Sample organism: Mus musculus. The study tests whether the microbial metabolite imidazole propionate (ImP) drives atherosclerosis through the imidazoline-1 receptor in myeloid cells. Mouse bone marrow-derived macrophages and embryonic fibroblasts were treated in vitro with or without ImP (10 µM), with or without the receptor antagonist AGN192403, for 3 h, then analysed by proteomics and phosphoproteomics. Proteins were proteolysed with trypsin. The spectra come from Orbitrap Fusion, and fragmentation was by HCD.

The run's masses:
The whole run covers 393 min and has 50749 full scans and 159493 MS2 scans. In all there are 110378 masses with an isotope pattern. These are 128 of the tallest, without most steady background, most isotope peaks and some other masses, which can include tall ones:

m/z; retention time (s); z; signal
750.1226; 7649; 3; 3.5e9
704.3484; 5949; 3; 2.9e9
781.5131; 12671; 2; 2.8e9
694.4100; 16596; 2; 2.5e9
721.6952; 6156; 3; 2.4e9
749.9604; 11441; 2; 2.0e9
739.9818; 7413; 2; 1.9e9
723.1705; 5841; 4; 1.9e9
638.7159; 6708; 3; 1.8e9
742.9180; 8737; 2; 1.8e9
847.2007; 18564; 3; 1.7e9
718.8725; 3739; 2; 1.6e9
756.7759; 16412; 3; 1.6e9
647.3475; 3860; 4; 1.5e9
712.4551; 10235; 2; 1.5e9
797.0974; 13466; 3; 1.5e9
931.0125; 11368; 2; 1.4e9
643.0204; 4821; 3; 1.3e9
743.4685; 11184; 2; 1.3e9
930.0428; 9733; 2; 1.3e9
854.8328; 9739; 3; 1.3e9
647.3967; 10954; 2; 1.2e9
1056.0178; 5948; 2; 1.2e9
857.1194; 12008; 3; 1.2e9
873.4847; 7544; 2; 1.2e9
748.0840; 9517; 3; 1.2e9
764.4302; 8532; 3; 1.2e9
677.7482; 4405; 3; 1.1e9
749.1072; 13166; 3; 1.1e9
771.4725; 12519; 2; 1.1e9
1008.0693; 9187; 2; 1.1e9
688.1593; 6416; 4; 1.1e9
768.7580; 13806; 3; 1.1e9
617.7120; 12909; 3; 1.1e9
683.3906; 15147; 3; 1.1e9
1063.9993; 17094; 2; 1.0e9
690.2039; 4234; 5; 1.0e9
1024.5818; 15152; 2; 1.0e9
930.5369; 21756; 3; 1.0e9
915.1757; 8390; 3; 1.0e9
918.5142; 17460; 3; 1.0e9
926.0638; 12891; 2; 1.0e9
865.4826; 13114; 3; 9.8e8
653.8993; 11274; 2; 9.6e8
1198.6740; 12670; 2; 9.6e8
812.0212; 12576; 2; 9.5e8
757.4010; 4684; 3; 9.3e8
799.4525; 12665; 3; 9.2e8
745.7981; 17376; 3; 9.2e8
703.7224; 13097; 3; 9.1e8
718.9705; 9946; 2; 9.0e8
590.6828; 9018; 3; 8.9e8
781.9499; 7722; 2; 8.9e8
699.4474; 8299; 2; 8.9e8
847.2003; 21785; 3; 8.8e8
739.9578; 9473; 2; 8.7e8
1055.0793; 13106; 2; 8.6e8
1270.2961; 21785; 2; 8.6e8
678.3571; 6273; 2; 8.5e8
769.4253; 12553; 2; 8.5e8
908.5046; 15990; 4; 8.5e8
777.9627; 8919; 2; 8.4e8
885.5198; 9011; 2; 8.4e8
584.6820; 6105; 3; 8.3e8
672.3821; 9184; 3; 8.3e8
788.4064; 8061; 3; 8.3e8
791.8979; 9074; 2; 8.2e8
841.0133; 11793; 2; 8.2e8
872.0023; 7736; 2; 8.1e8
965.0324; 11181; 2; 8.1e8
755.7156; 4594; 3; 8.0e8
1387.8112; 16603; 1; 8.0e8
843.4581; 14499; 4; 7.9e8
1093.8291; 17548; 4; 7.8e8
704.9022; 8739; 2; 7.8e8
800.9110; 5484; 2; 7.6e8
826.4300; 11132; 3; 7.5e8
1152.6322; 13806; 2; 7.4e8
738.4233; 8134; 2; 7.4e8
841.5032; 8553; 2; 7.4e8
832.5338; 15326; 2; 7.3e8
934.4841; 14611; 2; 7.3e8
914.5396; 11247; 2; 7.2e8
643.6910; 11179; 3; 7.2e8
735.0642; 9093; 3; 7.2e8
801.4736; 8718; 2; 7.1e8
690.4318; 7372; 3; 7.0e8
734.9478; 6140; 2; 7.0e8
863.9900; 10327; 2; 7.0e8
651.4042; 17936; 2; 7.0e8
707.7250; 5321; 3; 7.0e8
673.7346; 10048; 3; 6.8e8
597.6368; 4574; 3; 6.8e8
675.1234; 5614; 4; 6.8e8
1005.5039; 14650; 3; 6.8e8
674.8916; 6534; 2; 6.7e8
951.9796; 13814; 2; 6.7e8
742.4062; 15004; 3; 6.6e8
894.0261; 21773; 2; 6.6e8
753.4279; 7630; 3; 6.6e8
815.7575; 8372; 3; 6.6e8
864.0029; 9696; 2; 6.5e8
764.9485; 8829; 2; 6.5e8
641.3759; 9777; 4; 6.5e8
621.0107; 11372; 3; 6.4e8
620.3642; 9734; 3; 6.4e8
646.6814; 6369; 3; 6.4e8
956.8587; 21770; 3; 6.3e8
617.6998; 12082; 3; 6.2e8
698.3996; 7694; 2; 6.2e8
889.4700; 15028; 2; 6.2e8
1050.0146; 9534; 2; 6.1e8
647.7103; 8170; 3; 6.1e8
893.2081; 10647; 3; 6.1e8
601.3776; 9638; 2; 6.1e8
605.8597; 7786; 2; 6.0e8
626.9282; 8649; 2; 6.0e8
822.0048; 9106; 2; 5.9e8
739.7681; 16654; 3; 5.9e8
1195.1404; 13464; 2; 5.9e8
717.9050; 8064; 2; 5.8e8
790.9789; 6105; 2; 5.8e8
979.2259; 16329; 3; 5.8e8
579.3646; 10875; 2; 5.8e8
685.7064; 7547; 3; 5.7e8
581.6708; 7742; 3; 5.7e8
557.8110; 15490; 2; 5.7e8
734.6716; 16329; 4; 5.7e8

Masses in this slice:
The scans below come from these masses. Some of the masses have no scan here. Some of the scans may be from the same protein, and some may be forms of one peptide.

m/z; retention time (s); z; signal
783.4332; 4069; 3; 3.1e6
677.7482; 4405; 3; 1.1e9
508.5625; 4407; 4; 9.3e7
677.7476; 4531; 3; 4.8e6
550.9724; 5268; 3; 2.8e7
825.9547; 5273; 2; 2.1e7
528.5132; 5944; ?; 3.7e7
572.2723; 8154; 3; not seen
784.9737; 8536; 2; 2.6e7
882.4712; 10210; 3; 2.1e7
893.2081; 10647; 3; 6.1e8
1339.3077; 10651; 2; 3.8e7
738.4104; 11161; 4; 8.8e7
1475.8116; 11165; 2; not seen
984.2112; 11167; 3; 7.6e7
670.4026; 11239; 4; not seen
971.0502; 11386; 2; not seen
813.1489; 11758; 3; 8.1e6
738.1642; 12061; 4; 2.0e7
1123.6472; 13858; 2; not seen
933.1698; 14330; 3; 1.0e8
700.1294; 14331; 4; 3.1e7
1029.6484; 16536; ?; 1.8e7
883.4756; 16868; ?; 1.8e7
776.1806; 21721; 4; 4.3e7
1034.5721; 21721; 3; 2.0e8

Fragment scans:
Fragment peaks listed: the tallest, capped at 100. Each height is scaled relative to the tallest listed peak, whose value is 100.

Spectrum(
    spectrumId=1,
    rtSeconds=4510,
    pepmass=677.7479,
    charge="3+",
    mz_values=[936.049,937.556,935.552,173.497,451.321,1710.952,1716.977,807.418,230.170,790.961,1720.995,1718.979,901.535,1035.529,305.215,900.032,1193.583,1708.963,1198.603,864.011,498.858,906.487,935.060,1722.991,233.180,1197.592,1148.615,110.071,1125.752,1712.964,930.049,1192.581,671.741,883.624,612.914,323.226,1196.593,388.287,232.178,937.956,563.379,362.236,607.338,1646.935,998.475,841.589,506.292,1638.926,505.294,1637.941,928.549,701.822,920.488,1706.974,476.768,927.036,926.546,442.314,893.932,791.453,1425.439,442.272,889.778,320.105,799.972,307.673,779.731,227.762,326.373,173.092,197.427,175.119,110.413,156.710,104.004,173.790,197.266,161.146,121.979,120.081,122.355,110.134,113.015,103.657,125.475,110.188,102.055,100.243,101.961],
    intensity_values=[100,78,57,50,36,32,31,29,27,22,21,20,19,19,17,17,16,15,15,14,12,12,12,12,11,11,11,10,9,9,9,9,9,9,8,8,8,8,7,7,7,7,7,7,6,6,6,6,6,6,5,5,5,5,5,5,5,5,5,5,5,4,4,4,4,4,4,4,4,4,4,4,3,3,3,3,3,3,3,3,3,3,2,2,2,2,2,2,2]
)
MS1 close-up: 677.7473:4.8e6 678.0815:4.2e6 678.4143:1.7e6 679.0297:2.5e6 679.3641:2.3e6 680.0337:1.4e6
ID: (tmtpro)-GSGTAEVELK(tmtpro)K(tmtpro) (secure)
Identified fragments: 451.321 (y1); 807.418 (b6); 790.961 (b10++); 1035.529 (b8); 305.215 (tag ion); 498.858 (y3++); 906.487 (b7); 1148.615 (b9); 1125.752 (y4); 671.741 (parent-H2O+++); 883.624 (y2); 612.914 (y5++); 563.379 (y4++); 362.236 (b1); 607.338 (b4); 506.292 (b3); 442.314 (y2++); 102.055 (Imm-E)

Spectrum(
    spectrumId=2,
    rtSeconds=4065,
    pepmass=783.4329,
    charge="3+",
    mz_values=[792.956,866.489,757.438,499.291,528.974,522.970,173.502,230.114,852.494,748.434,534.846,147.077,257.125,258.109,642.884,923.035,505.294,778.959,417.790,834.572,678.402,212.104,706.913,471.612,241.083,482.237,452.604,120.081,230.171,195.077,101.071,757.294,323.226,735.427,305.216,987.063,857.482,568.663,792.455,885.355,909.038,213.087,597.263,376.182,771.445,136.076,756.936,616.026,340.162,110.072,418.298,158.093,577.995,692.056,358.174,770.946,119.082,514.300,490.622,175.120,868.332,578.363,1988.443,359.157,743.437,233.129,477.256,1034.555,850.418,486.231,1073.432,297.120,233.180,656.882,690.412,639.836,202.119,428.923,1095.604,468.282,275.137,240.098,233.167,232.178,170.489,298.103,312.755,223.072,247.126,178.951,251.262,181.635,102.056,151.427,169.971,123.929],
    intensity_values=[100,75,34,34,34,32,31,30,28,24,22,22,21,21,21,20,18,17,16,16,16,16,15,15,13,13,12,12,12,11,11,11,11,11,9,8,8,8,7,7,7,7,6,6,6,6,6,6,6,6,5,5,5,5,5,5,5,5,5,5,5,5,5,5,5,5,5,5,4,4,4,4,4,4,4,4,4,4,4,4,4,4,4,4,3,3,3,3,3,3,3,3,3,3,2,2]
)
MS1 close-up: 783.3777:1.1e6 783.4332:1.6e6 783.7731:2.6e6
ID: (tmtpro)-PK(tmtpro)PHSEAGTAFIQTQQ (secure)
Identified fragments: 792.956 (b10++); 866.489 (b11++); 757.438 (b9++); 230.114 (int. QT); 748.434 (b9-H2O++); 534.846 (b4++); 147.077 (y1); 257.125 (y2-H2O); 258.109 (y2-NH3); 642.884 (b6++); 923.035 (b12++); 417.790 (b2++); 834.572 (b2); 678.402 (b7++); 212.104 (int. QT-H2O); 706.913 (b8++); 120.081 (Imm-F); 101.071 (Imm-Q); 305.216 (tag ion); 987.063 (b13++); 857.482 (b11-H2O++); 376.182 (y3); 110.072 (Imm-H); 358.174 (y3-H2O); 578.363 (b5++); 359.157 (y3-NH3); 486.231 (y4-H2O); 202.119 (int. QT-CO); 275.137 (y2); 102.056 (Imm-E)

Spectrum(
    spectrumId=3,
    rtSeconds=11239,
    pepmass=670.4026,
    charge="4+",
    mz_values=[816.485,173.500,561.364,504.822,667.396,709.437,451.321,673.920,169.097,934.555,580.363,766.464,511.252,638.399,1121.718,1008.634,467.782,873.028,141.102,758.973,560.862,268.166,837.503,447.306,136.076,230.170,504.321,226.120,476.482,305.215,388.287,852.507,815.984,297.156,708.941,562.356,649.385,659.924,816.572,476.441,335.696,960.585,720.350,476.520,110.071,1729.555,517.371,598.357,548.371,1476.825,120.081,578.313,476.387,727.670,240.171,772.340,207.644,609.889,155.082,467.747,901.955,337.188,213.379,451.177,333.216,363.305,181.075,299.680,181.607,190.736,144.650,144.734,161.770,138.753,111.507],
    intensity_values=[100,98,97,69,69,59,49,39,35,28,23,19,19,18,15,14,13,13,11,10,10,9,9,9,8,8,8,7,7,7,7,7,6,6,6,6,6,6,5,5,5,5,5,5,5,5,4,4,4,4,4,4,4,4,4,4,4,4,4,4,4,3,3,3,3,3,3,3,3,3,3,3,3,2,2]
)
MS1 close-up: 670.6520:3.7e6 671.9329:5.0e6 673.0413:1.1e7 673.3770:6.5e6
ID: (tmtpro)-K(tmtpro)GVN(deam)LPGAAVDLPAVSEK(tmtpro) (secure)
Identified fragments: 816.485 (b11++); 561.364 (b5++); 504.822 (b4++); 667.396 (y3); 709.437 (b9++); 451.321 (y1); 673.920 (b8++); 169.097 (int. PA); 934.555 (y6); 580.363 (y2); 766.464 (y4); 511.252 (int. PGAAVD); 638.399 (b7++); 1121.718 (b5); 1008.634 (b4); 467.782 (y6++); 873.028 (b12++); 141.102 (int. PA-CO); 758.973 (b10++); 268.166 (int. LPG); 837.503 (y5); 447.306 (b3++); 226.120 (int. PGA); 305.215 (tag ion); 297.156 (int. PGAA); 562.356 (y2-H2O); 649.385 (y3-H2O); 609.889 (b6++); 155.082 (int. PG)

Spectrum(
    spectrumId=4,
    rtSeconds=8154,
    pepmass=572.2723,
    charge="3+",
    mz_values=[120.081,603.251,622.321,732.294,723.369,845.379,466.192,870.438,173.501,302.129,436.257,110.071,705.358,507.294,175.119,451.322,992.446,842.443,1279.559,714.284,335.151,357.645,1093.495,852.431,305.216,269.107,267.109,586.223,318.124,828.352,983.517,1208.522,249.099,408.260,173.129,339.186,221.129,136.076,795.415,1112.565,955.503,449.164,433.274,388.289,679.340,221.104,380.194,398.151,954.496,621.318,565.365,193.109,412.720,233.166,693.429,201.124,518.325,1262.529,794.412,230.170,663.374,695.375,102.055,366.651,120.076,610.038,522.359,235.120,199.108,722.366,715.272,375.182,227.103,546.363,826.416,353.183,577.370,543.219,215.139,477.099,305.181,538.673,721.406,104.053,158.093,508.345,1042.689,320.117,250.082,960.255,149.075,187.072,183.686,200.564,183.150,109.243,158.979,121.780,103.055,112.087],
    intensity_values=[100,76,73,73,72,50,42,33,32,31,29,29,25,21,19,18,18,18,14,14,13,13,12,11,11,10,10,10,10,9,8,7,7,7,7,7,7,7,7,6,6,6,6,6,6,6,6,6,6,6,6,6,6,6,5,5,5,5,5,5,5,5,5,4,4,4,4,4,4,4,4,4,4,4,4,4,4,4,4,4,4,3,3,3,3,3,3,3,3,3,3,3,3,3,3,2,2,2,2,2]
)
ID: (tmtpro)-MADTFLEHMC(cam)R (secure)
Identified fragments: 120.081 (Imm-F); 603.251 (y4); 622.321 (b3); 732.294 (y5); 723.369 (b4); 845.379 (y6); 466.192 (y3); 870.438 (b5); 302.129 (y4++); 436.257 (b1); 110.071 (Imm-H); 705.358 (b4-H2O); 507.294 (b2); 175.119 (y1); 992.446 (y7); 842.443 (a5); 1279.559 (y10); 714.284 (y5-H2O); 335.151 (y2); 357.645 (y5-H2O++); 1093.495 (y8); 852.431 (b5-H2O); 305.216 (tag ion); 269.107 (int. HM); 267.109 (int. EH); 586.223 (y4-NH3); 318.124 (y2-NH3); 828.352 (y6-NH3); 983.517 (b6); 1208.522 (y9); 249.099 (int. EH-H2O); 408.260 (a1); 1112.565 (b7); 449.164 (y3-NH3); 380.194 (int. LEH); 398.151 (int. EHM); 1262.529 (y10-NH3); 695.375 (a4); 102.055 (Imm-E); 366.651 (y5++); 715.272 (y5-NH3); 104.053 (Imm-M); 158.093 (y1-NH3); 187.072 (int. AD); 112.087 (Imm-R-NH3)

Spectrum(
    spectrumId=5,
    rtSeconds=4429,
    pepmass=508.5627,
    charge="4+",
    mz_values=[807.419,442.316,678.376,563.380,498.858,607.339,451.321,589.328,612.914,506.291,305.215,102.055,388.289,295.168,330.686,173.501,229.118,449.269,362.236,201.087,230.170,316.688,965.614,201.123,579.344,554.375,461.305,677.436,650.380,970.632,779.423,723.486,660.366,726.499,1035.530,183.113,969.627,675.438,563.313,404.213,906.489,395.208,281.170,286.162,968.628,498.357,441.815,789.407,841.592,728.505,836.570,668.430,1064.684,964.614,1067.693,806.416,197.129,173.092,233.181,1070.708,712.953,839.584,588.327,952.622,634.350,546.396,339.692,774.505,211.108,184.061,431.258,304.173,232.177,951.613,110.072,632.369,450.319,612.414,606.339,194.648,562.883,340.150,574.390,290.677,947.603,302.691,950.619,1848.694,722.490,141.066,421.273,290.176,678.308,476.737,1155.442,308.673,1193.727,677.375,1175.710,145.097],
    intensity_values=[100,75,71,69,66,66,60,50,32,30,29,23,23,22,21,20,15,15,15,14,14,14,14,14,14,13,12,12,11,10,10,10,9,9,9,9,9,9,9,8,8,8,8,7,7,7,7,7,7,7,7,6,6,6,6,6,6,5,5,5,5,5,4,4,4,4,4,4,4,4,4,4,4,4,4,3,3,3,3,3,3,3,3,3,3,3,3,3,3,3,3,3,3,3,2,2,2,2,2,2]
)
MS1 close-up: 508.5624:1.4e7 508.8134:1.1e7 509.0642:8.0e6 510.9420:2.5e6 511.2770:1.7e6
The same neutral mass as scan 1, in a different charge state. Shared peaks include that scan's b6, b7, b8, y1, y2++, y3++, y4++ and y5++.
ID: (tmtpro)-GSGTAEVELK(tmtpro)K(tmtpro) (secure)
Identified fragments: 807.419 (b6); 442.316 (y2++); 678.376 (b5); 563.380 (y4++); 498.858 (y3++); 607.339 (b4); 451.321 (y1); 589.328 (b4-H2O); 612.914 (y5++); 506.291 (b3); 305.215 (tag ion); 102.055 (Imm-E); 229.118 (int. EV); 449.269 (b2); 362.236 (b1); 201.087 (int. AE); 201.123 (int. EV-CO); 579.344 (a4); 554.375 (y4-H2O++); 677.436 (y6++); 650.380 (a5); 779.423 (a6); 660.366 (b5-H2O); 1035.530 (b8); 675.438 (int. ELK(tmtpro)); 906.489 (b7); 789.407 (b6-H2O); 668.430 (y6-H2O++); 173.092 (int. TA); 712.953 (y7++); 546.396 (int. LK(tmtpro)); 774.505 (int. VELK(tmtpro)); 211.108 (int. EV-H2O); 431.258 (b2-H2O); 421.273 (a2); 145.097 (int. TA-CO)

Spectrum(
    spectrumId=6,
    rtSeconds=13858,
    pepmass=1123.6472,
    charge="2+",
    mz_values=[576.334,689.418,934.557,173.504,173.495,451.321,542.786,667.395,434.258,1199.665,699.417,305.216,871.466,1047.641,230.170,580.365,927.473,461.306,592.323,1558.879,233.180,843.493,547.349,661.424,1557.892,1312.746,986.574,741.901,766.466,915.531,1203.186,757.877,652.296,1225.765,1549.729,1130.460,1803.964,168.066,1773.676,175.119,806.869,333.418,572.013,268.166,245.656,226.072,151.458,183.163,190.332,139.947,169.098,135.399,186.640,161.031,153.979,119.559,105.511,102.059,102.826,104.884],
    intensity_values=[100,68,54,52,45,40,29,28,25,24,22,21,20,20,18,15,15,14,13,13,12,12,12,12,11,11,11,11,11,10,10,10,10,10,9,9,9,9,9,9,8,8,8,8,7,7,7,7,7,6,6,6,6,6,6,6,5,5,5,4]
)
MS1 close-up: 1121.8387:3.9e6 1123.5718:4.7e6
Relative to scan 3, this peptide measures about 432.30 Da lighter. Recurring here: scan 3's y1, y2, y3, y4 and y6. Shifted by that mass: scan 3's b4 to 576.334 (b3 here), b5 to 689.418 (b4 here).
ID: (tmtpro)-GVN(deam)LPGAAVDLPAVSEK(tmtpro) (secure)
Identified fragments: 576.334 (b3); 689.418 (b4); 934.557 (y6); 451.321 (y1); 667.395 (y3); 1199.665 (b10); 305.216 (tag ion); 1047.641 (y7); 580.365 (y2); 461.306 (b2); 843.493 (b6); 661.424 (a4); 1557.892 (y13); 1312.746 (b11); 766.466 (y4); 268.166 (int. LPG); 169.098 (int. PA)

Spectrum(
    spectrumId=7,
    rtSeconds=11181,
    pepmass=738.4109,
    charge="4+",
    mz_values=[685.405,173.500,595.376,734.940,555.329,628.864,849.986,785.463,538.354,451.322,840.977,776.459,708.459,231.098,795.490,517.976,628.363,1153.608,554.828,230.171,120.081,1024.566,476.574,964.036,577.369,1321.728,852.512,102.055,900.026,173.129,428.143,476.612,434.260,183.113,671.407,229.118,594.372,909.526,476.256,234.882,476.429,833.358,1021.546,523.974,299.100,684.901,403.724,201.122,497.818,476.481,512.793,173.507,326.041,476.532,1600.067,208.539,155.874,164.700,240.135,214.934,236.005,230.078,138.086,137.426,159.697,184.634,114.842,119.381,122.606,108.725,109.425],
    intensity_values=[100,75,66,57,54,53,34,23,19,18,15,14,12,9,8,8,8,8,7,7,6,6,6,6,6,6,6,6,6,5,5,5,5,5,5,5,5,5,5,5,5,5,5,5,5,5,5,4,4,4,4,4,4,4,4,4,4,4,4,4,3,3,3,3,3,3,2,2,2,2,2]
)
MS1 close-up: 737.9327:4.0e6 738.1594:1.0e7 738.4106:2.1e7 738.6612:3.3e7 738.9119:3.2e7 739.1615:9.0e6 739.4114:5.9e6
ID: (tmtpro)-EK(tmtpro)GADFLVTEVEN(deam)GGSLGSK(tmtpro) (secure)
Identified fragments: 685.405 (b7++); 595.376 (y3); 734.940 (b8++); 555.329 (b5++); 628.864 (b6++); 849.986 (b10++); 785.463 (b9++); 538.354 (y2); 451.322 (y1); 840.977 (b10-H2O++); 776.459 (b9-H2O++); 708.459 (y4); 231.098 (int. TE); 795.490 (y5); 1153.608 (y9); 120.081 (Imm-F); 1024.566 (y8); 964.036 (b12++); 577.369 (y3-H2O); 852.512 (y6); 102.055 (Imm-E); 173.129 (int. VT-CO); 434.260 (b1); 183.113 (int. VT-H2O); 229.118 (int. EV); 1021.546 (b13++); 201.122 (int. VT); 497.818 (b4++); 230.078 (int. N(deam)GG)

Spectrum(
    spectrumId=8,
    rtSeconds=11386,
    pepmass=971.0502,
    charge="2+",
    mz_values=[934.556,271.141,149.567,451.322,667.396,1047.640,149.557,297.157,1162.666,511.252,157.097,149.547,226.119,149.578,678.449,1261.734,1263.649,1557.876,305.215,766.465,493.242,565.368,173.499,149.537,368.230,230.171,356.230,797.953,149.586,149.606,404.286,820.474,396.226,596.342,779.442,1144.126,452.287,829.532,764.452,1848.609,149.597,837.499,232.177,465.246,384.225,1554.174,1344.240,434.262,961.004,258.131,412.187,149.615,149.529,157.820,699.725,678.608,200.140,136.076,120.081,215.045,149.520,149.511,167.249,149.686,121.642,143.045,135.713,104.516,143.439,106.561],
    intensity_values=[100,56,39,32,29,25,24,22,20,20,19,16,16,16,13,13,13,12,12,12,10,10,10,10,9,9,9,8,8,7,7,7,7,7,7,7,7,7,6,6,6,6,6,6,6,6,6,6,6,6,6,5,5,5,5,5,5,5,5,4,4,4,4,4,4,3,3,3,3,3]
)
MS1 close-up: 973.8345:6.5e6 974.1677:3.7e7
Relative to scan 6, this peptide measures about 305.19 Da lighter. The peaks in common include scan 6's y1, y3, y4, y6, y7 and y13. Shifted by that mass: scan 6's b3 to 271.141, b4 to 384.225.
ID: GVNLPGAAVDLPAVSEK(tmtpro) (secure)
Identified fragments: 934.556 (y6); 271.141 (b3); 451.322 (y1); 667.396 (y3); 1047.640 (y7); 297.157 (int. PGAA); 1162.666 (y8); 511.252 (int. PGAAVD); 157.097 (b2); 226.119 (int. PGA); 1261.734 (y9); 1557.876 (y13); 305.215 (tag ion); 766.465 (y4); 356.230 (a4); 820.474 (y5-NH3); 396.226 (int. PGAAV); 779.442 (b9); 837.499 (y5); 384.225 (b4)

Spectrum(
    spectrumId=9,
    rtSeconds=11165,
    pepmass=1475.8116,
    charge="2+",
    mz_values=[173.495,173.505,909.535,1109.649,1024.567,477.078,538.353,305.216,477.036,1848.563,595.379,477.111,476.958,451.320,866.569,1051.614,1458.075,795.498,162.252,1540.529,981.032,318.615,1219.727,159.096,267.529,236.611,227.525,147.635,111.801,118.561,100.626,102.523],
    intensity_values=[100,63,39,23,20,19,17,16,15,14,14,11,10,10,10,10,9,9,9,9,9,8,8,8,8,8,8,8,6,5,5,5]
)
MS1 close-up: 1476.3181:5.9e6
Same neutral mass as scan 7, at another charge and at about the same time. Shared peaks include scan 7's y1, y2, y3, y5 and y8.
ID: (tmtpro)-EK(tmtpro)GADFLVTEVEN(deam)GGSLGSK(tmtpro) (probable)
Identified fragments: 909.535 (y7); 1109.649 (b5); 1024.567 (y8); 538.353 (y2); 305.216 (tag ion); 595.379 (y3); 451.320 (y1); 866.569 (b2); 795.498 (y5)

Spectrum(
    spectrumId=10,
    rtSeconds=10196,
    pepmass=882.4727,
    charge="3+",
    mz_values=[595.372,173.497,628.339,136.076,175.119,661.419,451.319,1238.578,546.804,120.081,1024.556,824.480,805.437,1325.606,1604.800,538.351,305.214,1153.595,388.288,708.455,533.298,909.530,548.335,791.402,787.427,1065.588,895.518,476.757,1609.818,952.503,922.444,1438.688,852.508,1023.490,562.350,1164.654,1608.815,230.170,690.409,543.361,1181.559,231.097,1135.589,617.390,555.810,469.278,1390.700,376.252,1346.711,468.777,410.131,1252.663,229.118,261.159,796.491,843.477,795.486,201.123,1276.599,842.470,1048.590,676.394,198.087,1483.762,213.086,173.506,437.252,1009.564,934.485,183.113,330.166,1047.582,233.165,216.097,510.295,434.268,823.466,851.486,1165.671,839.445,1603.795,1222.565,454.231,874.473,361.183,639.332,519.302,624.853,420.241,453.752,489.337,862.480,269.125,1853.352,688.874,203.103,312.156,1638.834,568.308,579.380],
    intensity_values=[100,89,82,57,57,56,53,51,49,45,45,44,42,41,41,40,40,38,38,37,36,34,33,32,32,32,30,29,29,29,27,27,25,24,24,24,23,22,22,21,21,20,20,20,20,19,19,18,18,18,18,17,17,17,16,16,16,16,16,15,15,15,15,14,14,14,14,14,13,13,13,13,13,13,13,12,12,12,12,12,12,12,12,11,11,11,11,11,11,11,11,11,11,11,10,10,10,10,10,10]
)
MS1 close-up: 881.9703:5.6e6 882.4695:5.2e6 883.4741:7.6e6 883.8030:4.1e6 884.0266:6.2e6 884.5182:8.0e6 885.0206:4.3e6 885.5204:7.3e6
Relative to scan 9, this peptide measures about 305.21 Da lighter. Recurring here: that scan's y1, y2, y3, y5 and y7.
ID: EK(tmtpro)GADFLVTEVENGGSLGSK(tmtpro) (probable)
Identified fragments: 595.372 (y3); 451.319 (y1); 120.081 (Imm-F); 805.437 (b5); 538.351 (y2); 305.214 (tag ion); 708.455 (y4); 533.298 (b7++); 909.530 (y7); 787.427 (b5-H2O); 1065.588 (b7); 476.757 (b6++); 952.503 (b6); 852.508 (y6); 562.350 (b2); 1164.654 (b8); 690.409 (b4); 1135.589 (y9-NH3); 796.491 (y5 M+1); 795.486 (y5); 1048.590 (b7-H2O M+1); 676.394 (int. K(tmtpro)GAD); 934.485 (b6-H2O); 330.166 (int. VTE); 1047.582 (b7-H2O); 688.874 (b10-H2O++); 312.156 (int. VTE-H2O)

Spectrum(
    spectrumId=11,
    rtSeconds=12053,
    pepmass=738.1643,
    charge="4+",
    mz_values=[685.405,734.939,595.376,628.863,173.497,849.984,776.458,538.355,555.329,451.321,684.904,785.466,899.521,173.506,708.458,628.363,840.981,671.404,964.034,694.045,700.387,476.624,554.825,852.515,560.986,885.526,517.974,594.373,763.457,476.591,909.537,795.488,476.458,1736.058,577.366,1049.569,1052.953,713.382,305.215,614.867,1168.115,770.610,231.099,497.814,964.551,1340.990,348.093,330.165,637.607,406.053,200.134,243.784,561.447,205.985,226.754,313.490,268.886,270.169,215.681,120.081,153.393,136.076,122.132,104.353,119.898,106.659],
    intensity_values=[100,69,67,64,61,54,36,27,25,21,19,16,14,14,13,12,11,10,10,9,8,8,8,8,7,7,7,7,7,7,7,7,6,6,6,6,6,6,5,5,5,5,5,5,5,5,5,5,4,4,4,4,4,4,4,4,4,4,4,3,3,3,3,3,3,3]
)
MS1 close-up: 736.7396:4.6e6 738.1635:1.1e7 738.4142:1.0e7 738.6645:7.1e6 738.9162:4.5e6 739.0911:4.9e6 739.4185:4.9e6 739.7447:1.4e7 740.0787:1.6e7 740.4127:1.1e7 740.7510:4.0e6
Against scan 10, this peptide measures about 304.23 Da heavier. Shared peaks include that scan's y1, y2, y3, y4, y5, y6 and y7. Moved by the same mass, divided by the ion's charge: that scan's b6++ to 628.863, b7++ to 685.405.
ID: (tmtpro)-EK(tmtpro)GADFLVTEVENGGSLGSK(tmtpro) (secure)
Identified fragments: 685.405 (b7++); 734.939 (b8++); 595.376 (y3); 628.863 (b6++); 849.984 (b10++); 776.458 (b9-H2O++); 538.355 (y2); 555.329 (b5++); 451.321 (y1); 785.466 (b9++); 899.521 (b11++); 708.458 (y4); 840.981 (b10-H2O++); 964.034 (b12++); 852.515 (y6); 909.537 (y7); 795.488 (y5); 577.366 (y3-H2O); 1049.569 (b14++); 305.215 (tag ion); 231.099 (int. TE); 497.814 (b4++); 330.165 (int. VTE); 120.081 (Imm-F)

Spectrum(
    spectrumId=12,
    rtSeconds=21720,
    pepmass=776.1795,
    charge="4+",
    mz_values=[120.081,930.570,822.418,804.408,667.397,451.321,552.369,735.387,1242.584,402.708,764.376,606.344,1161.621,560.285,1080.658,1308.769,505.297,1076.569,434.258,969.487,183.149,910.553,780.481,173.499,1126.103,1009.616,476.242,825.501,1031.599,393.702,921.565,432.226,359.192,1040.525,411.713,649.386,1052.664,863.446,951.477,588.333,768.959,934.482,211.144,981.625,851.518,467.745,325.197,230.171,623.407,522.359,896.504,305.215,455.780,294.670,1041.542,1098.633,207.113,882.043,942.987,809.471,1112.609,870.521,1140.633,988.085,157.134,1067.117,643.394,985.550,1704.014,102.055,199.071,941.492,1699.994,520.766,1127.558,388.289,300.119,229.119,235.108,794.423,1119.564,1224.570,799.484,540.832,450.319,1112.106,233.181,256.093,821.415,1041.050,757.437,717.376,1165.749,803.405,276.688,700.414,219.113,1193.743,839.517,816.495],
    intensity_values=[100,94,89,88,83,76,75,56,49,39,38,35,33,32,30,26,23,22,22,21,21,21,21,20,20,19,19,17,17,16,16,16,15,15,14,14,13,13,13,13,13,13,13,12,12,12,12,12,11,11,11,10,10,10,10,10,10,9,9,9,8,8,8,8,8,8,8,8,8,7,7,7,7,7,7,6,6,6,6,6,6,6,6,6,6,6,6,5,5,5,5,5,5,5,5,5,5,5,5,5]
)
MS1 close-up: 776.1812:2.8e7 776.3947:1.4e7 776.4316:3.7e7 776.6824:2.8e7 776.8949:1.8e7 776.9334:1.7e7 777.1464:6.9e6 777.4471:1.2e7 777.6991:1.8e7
ID: (tmtpro)-EATESFASDPILYRPVAVALDTK(tmtpro) (secure)
Identified fragments: 120.081 (Imm-F); 930.570 (y14++); 822.418 (b5); 804.408 (b5-H2O); 667.397 (y3); 451.321 (y1); 552.369 (y2); 735.387 (b4); 1242.584 (b9); 606.344 (b3); 1161.621 (b19++); 505.297 (b2); 1076.569 (b17++); 434.258 (b1); 969.487 (b6); 183.149 (int. PI-CO); 780.481 (y4); 1126.103 (b18++); 825.501 (y12++); 1031.599 (y16++); 921.565 (y14-H2O++); 1040.525 (b7); 649.386 (y3-H2O); 951.477 (b6-H2O); 588.333 (b3-H2O); 768.959 (y11++); 934.482 (b14-NH3++); 211.144 (int. PI); 851.518 (y5); 325.197 (y3-H2O++); 305.215 (tag ion); 1041.542 (b16++ M+1); 207.113 (int. SF-CO); 882.043 (y13++); 942.987 (b14++); 988.085 (y15++); 1067.117 (y17++); 643.394 (int. PILYR); 102.055 (Imm-E); 941.492 (a6); 1127.558 (b8); 300.119 (int. SDP); 229.119 (int. LD); 235.108 (int. SF); 794.423 (a5); 1224.570 (b9-H2O); 1041.050 (b16++); 717.376 (b4-H2O); 276.688 (y2++); 219.113 (int. FA); 816.495 (y12-H2O++)
Probable second peptide in the scan: (tmtpro)-AEGSDVANAVLDGADC(cam)IMLSGETAK(tmtpro) (4+, m/z 776.40): 522.359 (y2); 623.407 (y3); 764.376 (b5); 809.471 (y5); 863.446 (b6); 896.504 (y6); 1119.564 (b9); 1140.633 (y8)

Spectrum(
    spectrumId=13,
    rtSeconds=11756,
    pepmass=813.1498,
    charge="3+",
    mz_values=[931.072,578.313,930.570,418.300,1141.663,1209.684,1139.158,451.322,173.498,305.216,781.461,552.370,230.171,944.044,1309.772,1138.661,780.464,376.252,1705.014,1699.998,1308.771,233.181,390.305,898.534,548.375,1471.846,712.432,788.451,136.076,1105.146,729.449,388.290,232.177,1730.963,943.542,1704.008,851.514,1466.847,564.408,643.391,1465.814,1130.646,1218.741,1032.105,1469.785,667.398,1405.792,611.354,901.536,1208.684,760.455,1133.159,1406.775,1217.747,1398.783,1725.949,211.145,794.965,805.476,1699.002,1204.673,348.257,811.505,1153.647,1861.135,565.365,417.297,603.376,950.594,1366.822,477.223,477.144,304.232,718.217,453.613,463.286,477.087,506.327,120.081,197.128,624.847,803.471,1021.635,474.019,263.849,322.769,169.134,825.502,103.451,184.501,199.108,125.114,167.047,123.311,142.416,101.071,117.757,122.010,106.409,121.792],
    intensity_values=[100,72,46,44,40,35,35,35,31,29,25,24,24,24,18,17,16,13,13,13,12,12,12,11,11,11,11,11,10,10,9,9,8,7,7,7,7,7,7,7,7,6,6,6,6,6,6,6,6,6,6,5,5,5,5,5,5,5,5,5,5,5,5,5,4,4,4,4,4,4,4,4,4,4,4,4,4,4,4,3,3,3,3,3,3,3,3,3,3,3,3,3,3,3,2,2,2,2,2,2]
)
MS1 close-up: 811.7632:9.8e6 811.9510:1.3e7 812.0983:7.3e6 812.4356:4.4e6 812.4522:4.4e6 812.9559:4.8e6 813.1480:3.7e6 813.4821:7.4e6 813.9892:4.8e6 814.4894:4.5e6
Compared with scan 12, this peptide measures about 664.26 Da lighter. Recurring here: scan 12's y1, y2, y3, y5, y12++ and y14++. Moved by the same mass: that scan's b8 to 463.286 (b2 here), b9 to 578.313 (b3 here).
ID: (tmtpro)-ASDPILYRPVAVALDTK(tmtpro) (secure)
Identified fragments: 931.072 (y14++ M+1); 578.313 (b3); 930.570 (y14++); 451.322 (y1); 305.216 (tag ion); 552.370 (y2); 376.252 (b1); 788.451 (b5); 136.076 (Imm-Y); 943.542 (b15++); 851.514 (y5); 643.391 (int. PILYR); 1218.741 (y9 M+1); 667.398 (y3); 901.536 (b6); 760.455 (a5); 1217.747 (y9); 348.257 (a1); 950.594 (y6); 463.286 (b2); 825.502 (y12++)

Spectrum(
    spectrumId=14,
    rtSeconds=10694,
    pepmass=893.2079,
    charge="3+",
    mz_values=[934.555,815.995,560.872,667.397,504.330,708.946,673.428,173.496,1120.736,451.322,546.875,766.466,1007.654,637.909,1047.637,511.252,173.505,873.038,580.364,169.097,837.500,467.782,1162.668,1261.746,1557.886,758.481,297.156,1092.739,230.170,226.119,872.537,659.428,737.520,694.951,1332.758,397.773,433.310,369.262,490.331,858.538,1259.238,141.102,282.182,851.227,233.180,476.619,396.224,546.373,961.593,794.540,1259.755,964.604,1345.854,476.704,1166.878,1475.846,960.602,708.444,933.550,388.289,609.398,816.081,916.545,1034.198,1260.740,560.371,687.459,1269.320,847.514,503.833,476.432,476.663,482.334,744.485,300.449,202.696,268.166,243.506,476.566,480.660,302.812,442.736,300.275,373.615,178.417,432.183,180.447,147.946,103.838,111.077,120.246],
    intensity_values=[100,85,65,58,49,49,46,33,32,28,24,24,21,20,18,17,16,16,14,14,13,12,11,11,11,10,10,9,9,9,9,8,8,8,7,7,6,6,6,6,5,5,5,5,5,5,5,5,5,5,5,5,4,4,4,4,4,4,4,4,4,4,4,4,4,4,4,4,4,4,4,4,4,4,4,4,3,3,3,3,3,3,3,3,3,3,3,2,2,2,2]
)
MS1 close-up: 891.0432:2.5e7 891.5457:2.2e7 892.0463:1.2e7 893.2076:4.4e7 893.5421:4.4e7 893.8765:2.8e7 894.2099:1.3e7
Compared with scan 3, this peptide measures about 0.98 Da lighter. Shared peaks include scan 3's y1, y2, y3, y4, y5, y6 and y6++. Moved by the same mass, divided by the ion's charge: scan 3's b4 to 1007.654, b4++ to 504.330, b5 to 1120.736, b5++ to 560.872, b6++ to 609.398.
ID: (tmtpro)-K(tmtpro)GVNLPGAAVDLPAVSEK(tmtpro) (secure)
Identified fragments: 934.555 (y6); 815.995 (b11++); 560.872 (b5++); 667.397 (y3); 504.330 (b4++); 708.946 (b9++); 673.428 (b8++); 1120.736 (b5); 451.322 (y1); 766.466 (y4); 1007.654 (b4); 637.909 (b7++); 1047.637 (y7); 511.252 (int. PGAAVD); 873.038 (b12++ M+1); 580.364 (y2); 169.097 (int. PA); 837.500 (y5); 467.782 (y6++); 1162.668 (y8); 1261.746 (y9); 1557.886 (y13); 758.481 (b10++); 297.156 (int. PGAA); 1092.739 (a5); 226.119 (int. PGA); 872.537 (b12++); 737.520 (b1); 397.773 (b2++); 433.310 (y1-H2O); 369.262 (b1++); 141.102 (int. PA-CO); 282.182 (int. LPA); 396.224 (int. PGAAV); 794.540 (b2); 1345.854 (b8); 609.398 (b6++); 916.545 (y6-H2O); 268.166 (int. LPG)

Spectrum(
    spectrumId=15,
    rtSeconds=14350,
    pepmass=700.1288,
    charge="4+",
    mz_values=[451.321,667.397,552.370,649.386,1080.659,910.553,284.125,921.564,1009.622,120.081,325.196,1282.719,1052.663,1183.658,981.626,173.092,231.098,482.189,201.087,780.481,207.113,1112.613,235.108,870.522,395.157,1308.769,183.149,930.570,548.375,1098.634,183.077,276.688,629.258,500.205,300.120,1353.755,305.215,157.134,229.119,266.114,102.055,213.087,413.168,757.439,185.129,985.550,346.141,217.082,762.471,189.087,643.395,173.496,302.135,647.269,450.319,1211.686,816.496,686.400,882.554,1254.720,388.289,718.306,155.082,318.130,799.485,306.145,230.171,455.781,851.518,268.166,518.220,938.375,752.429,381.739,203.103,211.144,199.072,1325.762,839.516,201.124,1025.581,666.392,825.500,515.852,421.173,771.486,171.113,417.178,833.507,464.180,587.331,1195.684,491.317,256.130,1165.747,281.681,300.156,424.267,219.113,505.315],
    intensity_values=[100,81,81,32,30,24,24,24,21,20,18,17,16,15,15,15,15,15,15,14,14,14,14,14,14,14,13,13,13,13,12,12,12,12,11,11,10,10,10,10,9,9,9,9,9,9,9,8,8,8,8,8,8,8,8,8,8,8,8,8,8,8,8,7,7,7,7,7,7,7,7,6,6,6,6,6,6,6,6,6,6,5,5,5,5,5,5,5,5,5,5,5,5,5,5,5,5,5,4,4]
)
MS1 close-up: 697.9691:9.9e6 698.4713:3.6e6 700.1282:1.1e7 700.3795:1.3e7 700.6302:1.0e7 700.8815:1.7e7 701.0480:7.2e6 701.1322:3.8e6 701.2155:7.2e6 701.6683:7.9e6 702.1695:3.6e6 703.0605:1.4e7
Relative to scan 12, the neutral mass is about 304.20 Da lighter. Shared peaks include that scan's y1, y2, y2++, y3, y4, y5, y12++ and y14++. Moved by the same mass: scan 12's b2 to 201.087, b3 to 302.135, b9 to 938.375.
ID: EATESFASDPILYRPVAVALDTK(tmtpro) (probable)
Identified fragments: 451.321 (y1); 667.397 (y3); 552.370 (y2); 649.386 (y3-H2O); 284.125 (b3-H2O); 921.564 (y14-H2O++); 120.081 (Imm-F); 325.196 (y3-H2O++); 173.092 (a2); 231.098 (int. TE); 201.087 (b2); 780.481 (y4); 207.113 (int. SF-CO); 235.108 (int. SF); 183.149 (int. PI-CO); 930.570 (y14++); 183.077 (b2-H2O); 276.688 (y2++); 500.205 (b5-H2O); 300.120 (int. SDP); 305.215 (tag ion); 157.134 (int. AL-CO); 229.119 (int. LD); 102.055 (a1); 213.087 (int. DP); 413.168 (b4-H2O); 185.129 (int. AL); 217.082 (int. ES); 762.471 (y4-H2O); 189.087 (int. ES-CO); 643.395 (int. PILYR); 302.135 (b3); 647.269 (b6-H2O); 816.496 (y12-H2O++); 718.306 (b7-H2O); 318.130 (int. TES); 306.145 (int. SFA); 851.518 (y5); 268.166 (int. PVA); 938.375 (b9); 381.739 (y4-H2O++); 203.103 (int. TE-CO); 211.144 (int. PI); 199.072 (int. ES-H2O); 201.124 (int. LD-CO); 825.500 (y12++); 421.173 (int. FASD); 171.113 (int. VA); 833.507 (y5-H2O); 300.156 (int. ALD); 424.267 (int. RPVA); 219.113 (int. FA)

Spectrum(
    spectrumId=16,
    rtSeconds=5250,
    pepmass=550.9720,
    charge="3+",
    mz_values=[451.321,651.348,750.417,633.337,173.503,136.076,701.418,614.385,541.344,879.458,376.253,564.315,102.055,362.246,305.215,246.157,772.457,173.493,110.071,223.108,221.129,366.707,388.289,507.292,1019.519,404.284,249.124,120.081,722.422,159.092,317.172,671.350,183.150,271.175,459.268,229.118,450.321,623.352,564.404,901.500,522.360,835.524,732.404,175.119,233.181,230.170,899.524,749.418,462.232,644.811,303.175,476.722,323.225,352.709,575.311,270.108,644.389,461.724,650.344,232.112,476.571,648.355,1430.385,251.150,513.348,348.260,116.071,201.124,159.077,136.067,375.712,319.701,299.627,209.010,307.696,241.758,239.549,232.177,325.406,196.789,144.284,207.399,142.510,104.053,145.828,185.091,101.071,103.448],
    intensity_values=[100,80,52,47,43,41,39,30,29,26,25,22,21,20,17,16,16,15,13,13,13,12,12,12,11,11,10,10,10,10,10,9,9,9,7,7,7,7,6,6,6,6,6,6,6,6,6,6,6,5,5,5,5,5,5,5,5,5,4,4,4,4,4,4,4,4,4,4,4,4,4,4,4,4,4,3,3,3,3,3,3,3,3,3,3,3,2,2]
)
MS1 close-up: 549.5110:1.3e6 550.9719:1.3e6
ID: (tmtpro)-AMGSVEASYK(tmtpro) (secure)
Identified fragments: 451.321 (y1); 651.348 (b4); 750.417 (b5); 633.337 (b4-H2O); 136.076 (Imm-Y); 701.418 (y3); 614.385 (y2); 879.458 (b6); 376.253 (b1); 564.315 (b3); 102.055 (Imm-E); 305.215 (tag ion); 772.457 (y4); 507.292 (b2); 1019.519 (b8-H2O); 722.422 (a5); 229.118 (int. VE); 623.352 (a4); 901.500 (y5); 732.404 (b5-H2O); 348.260 (a1); 201.124 (int. VE-CO); 159.077 (int. AS); 307.696 (y2++); 104.053 (Imm-M)

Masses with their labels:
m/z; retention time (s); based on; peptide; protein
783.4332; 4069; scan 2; (tmtpro)-PK(tmtpro)PHSEAGTAFIQTQQ; Pkm
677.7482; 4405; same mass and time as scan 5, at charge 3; (tmtpro)-GSGTAEVELK(tmtpro)K(tmtpro); Pkm
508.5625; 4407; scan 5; (tmtpro)-GSGTAEVELK(tmtpro)K(tmtpro); Pkm
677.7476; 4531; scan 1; (tmtpro)-GSGTAEVELK(tmtpro)K(tmtpro); Pkm
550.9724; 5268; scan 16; (tmtpro)-AMGSVEASYK(tmtpro); a variant or close relative of Pkm
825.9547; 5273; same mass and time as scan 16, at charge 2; (tmtpro)-AMGSVEASYK(tmtpro); a variant or close relative of Pkm
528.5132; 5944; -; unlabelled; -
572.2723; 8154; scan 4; (tmtpro)-MADTFLEHMC(cam)R; Pkm
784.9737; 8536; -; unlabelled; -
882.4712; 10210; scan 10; EK(tmtpro)GADFLVTEVENGGSLGSK(tmtpro); Pkm
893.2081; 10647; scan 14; (tmtpro)-K(tmtpro)GVNLPGAAVDLPAVSEK(tmtpro); Pkm
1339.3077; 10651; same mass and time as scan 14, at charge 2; (tmtpro)-K(tmtpro)GVNLPGAAVDLPAVSEK(tmtpro); Pkm
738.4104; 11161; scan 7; (tmtpro)-EK(tmtpro)GADFLVTEVEN(deam)GGSLGSK(tmtpro); Pkm
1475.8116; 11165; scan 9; (tmtpro)-EK(tmtpro)GADFLVTEVEN(deam)GGSLGSK(tmtpro); Pkm
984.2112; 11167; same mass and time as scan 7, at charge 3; (tmtpro)-EK(tmtpro)GADFLVTEVEN(deam)GGSLGSK(tmtpro); Pkm
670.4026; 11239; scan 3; (tmtpro)-K(tmtpro)GVN(deam)LPGAAVDLPAVSEK(tmtpro); Pkm
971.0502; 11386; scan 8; GVNLPGAAVDLPAVSEK(tmtpro); Pkm
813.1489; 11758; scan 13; (tmtpro)-ASDPILYRPVAVALDTK(tmtpro); Pkm
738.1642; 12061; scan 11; (tmtpro)-EK(tmtpro)GADFLVTEVENGGSLGSK(tmtpro); Pkm
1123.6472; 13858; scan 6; (tmtpro)-GVN(deam)LPGAAVDLPAVSEK(tmtpro); Pkm
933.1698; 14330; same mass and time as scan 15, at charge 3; EATESFASDPILYRPVAVALDTK(tmtpro); Pkm
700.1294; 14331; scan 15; EATESFASDPILYRPVAVALDTK(tmtpro); Pkm
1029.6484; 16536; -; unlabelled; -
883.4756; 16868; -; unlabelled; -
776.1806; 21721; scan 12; (tmtpro)-EATESFASDPILYRPVAVALDTK(tmtpro); Pkm
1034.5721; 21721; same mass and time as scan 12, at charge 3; (tmtpro)-EATESFASDPILYRPVAVALDTK(tmtpro); Pkm

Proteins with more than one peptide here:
- Scans 1, 2, 3, 4, 5, 6, 7, 8, 9, 10, 11, 12, 13, 14, 15 and 16: 9 peptides of Pyruvate kinase PKM (Pkm, P52480) or of its close relatives.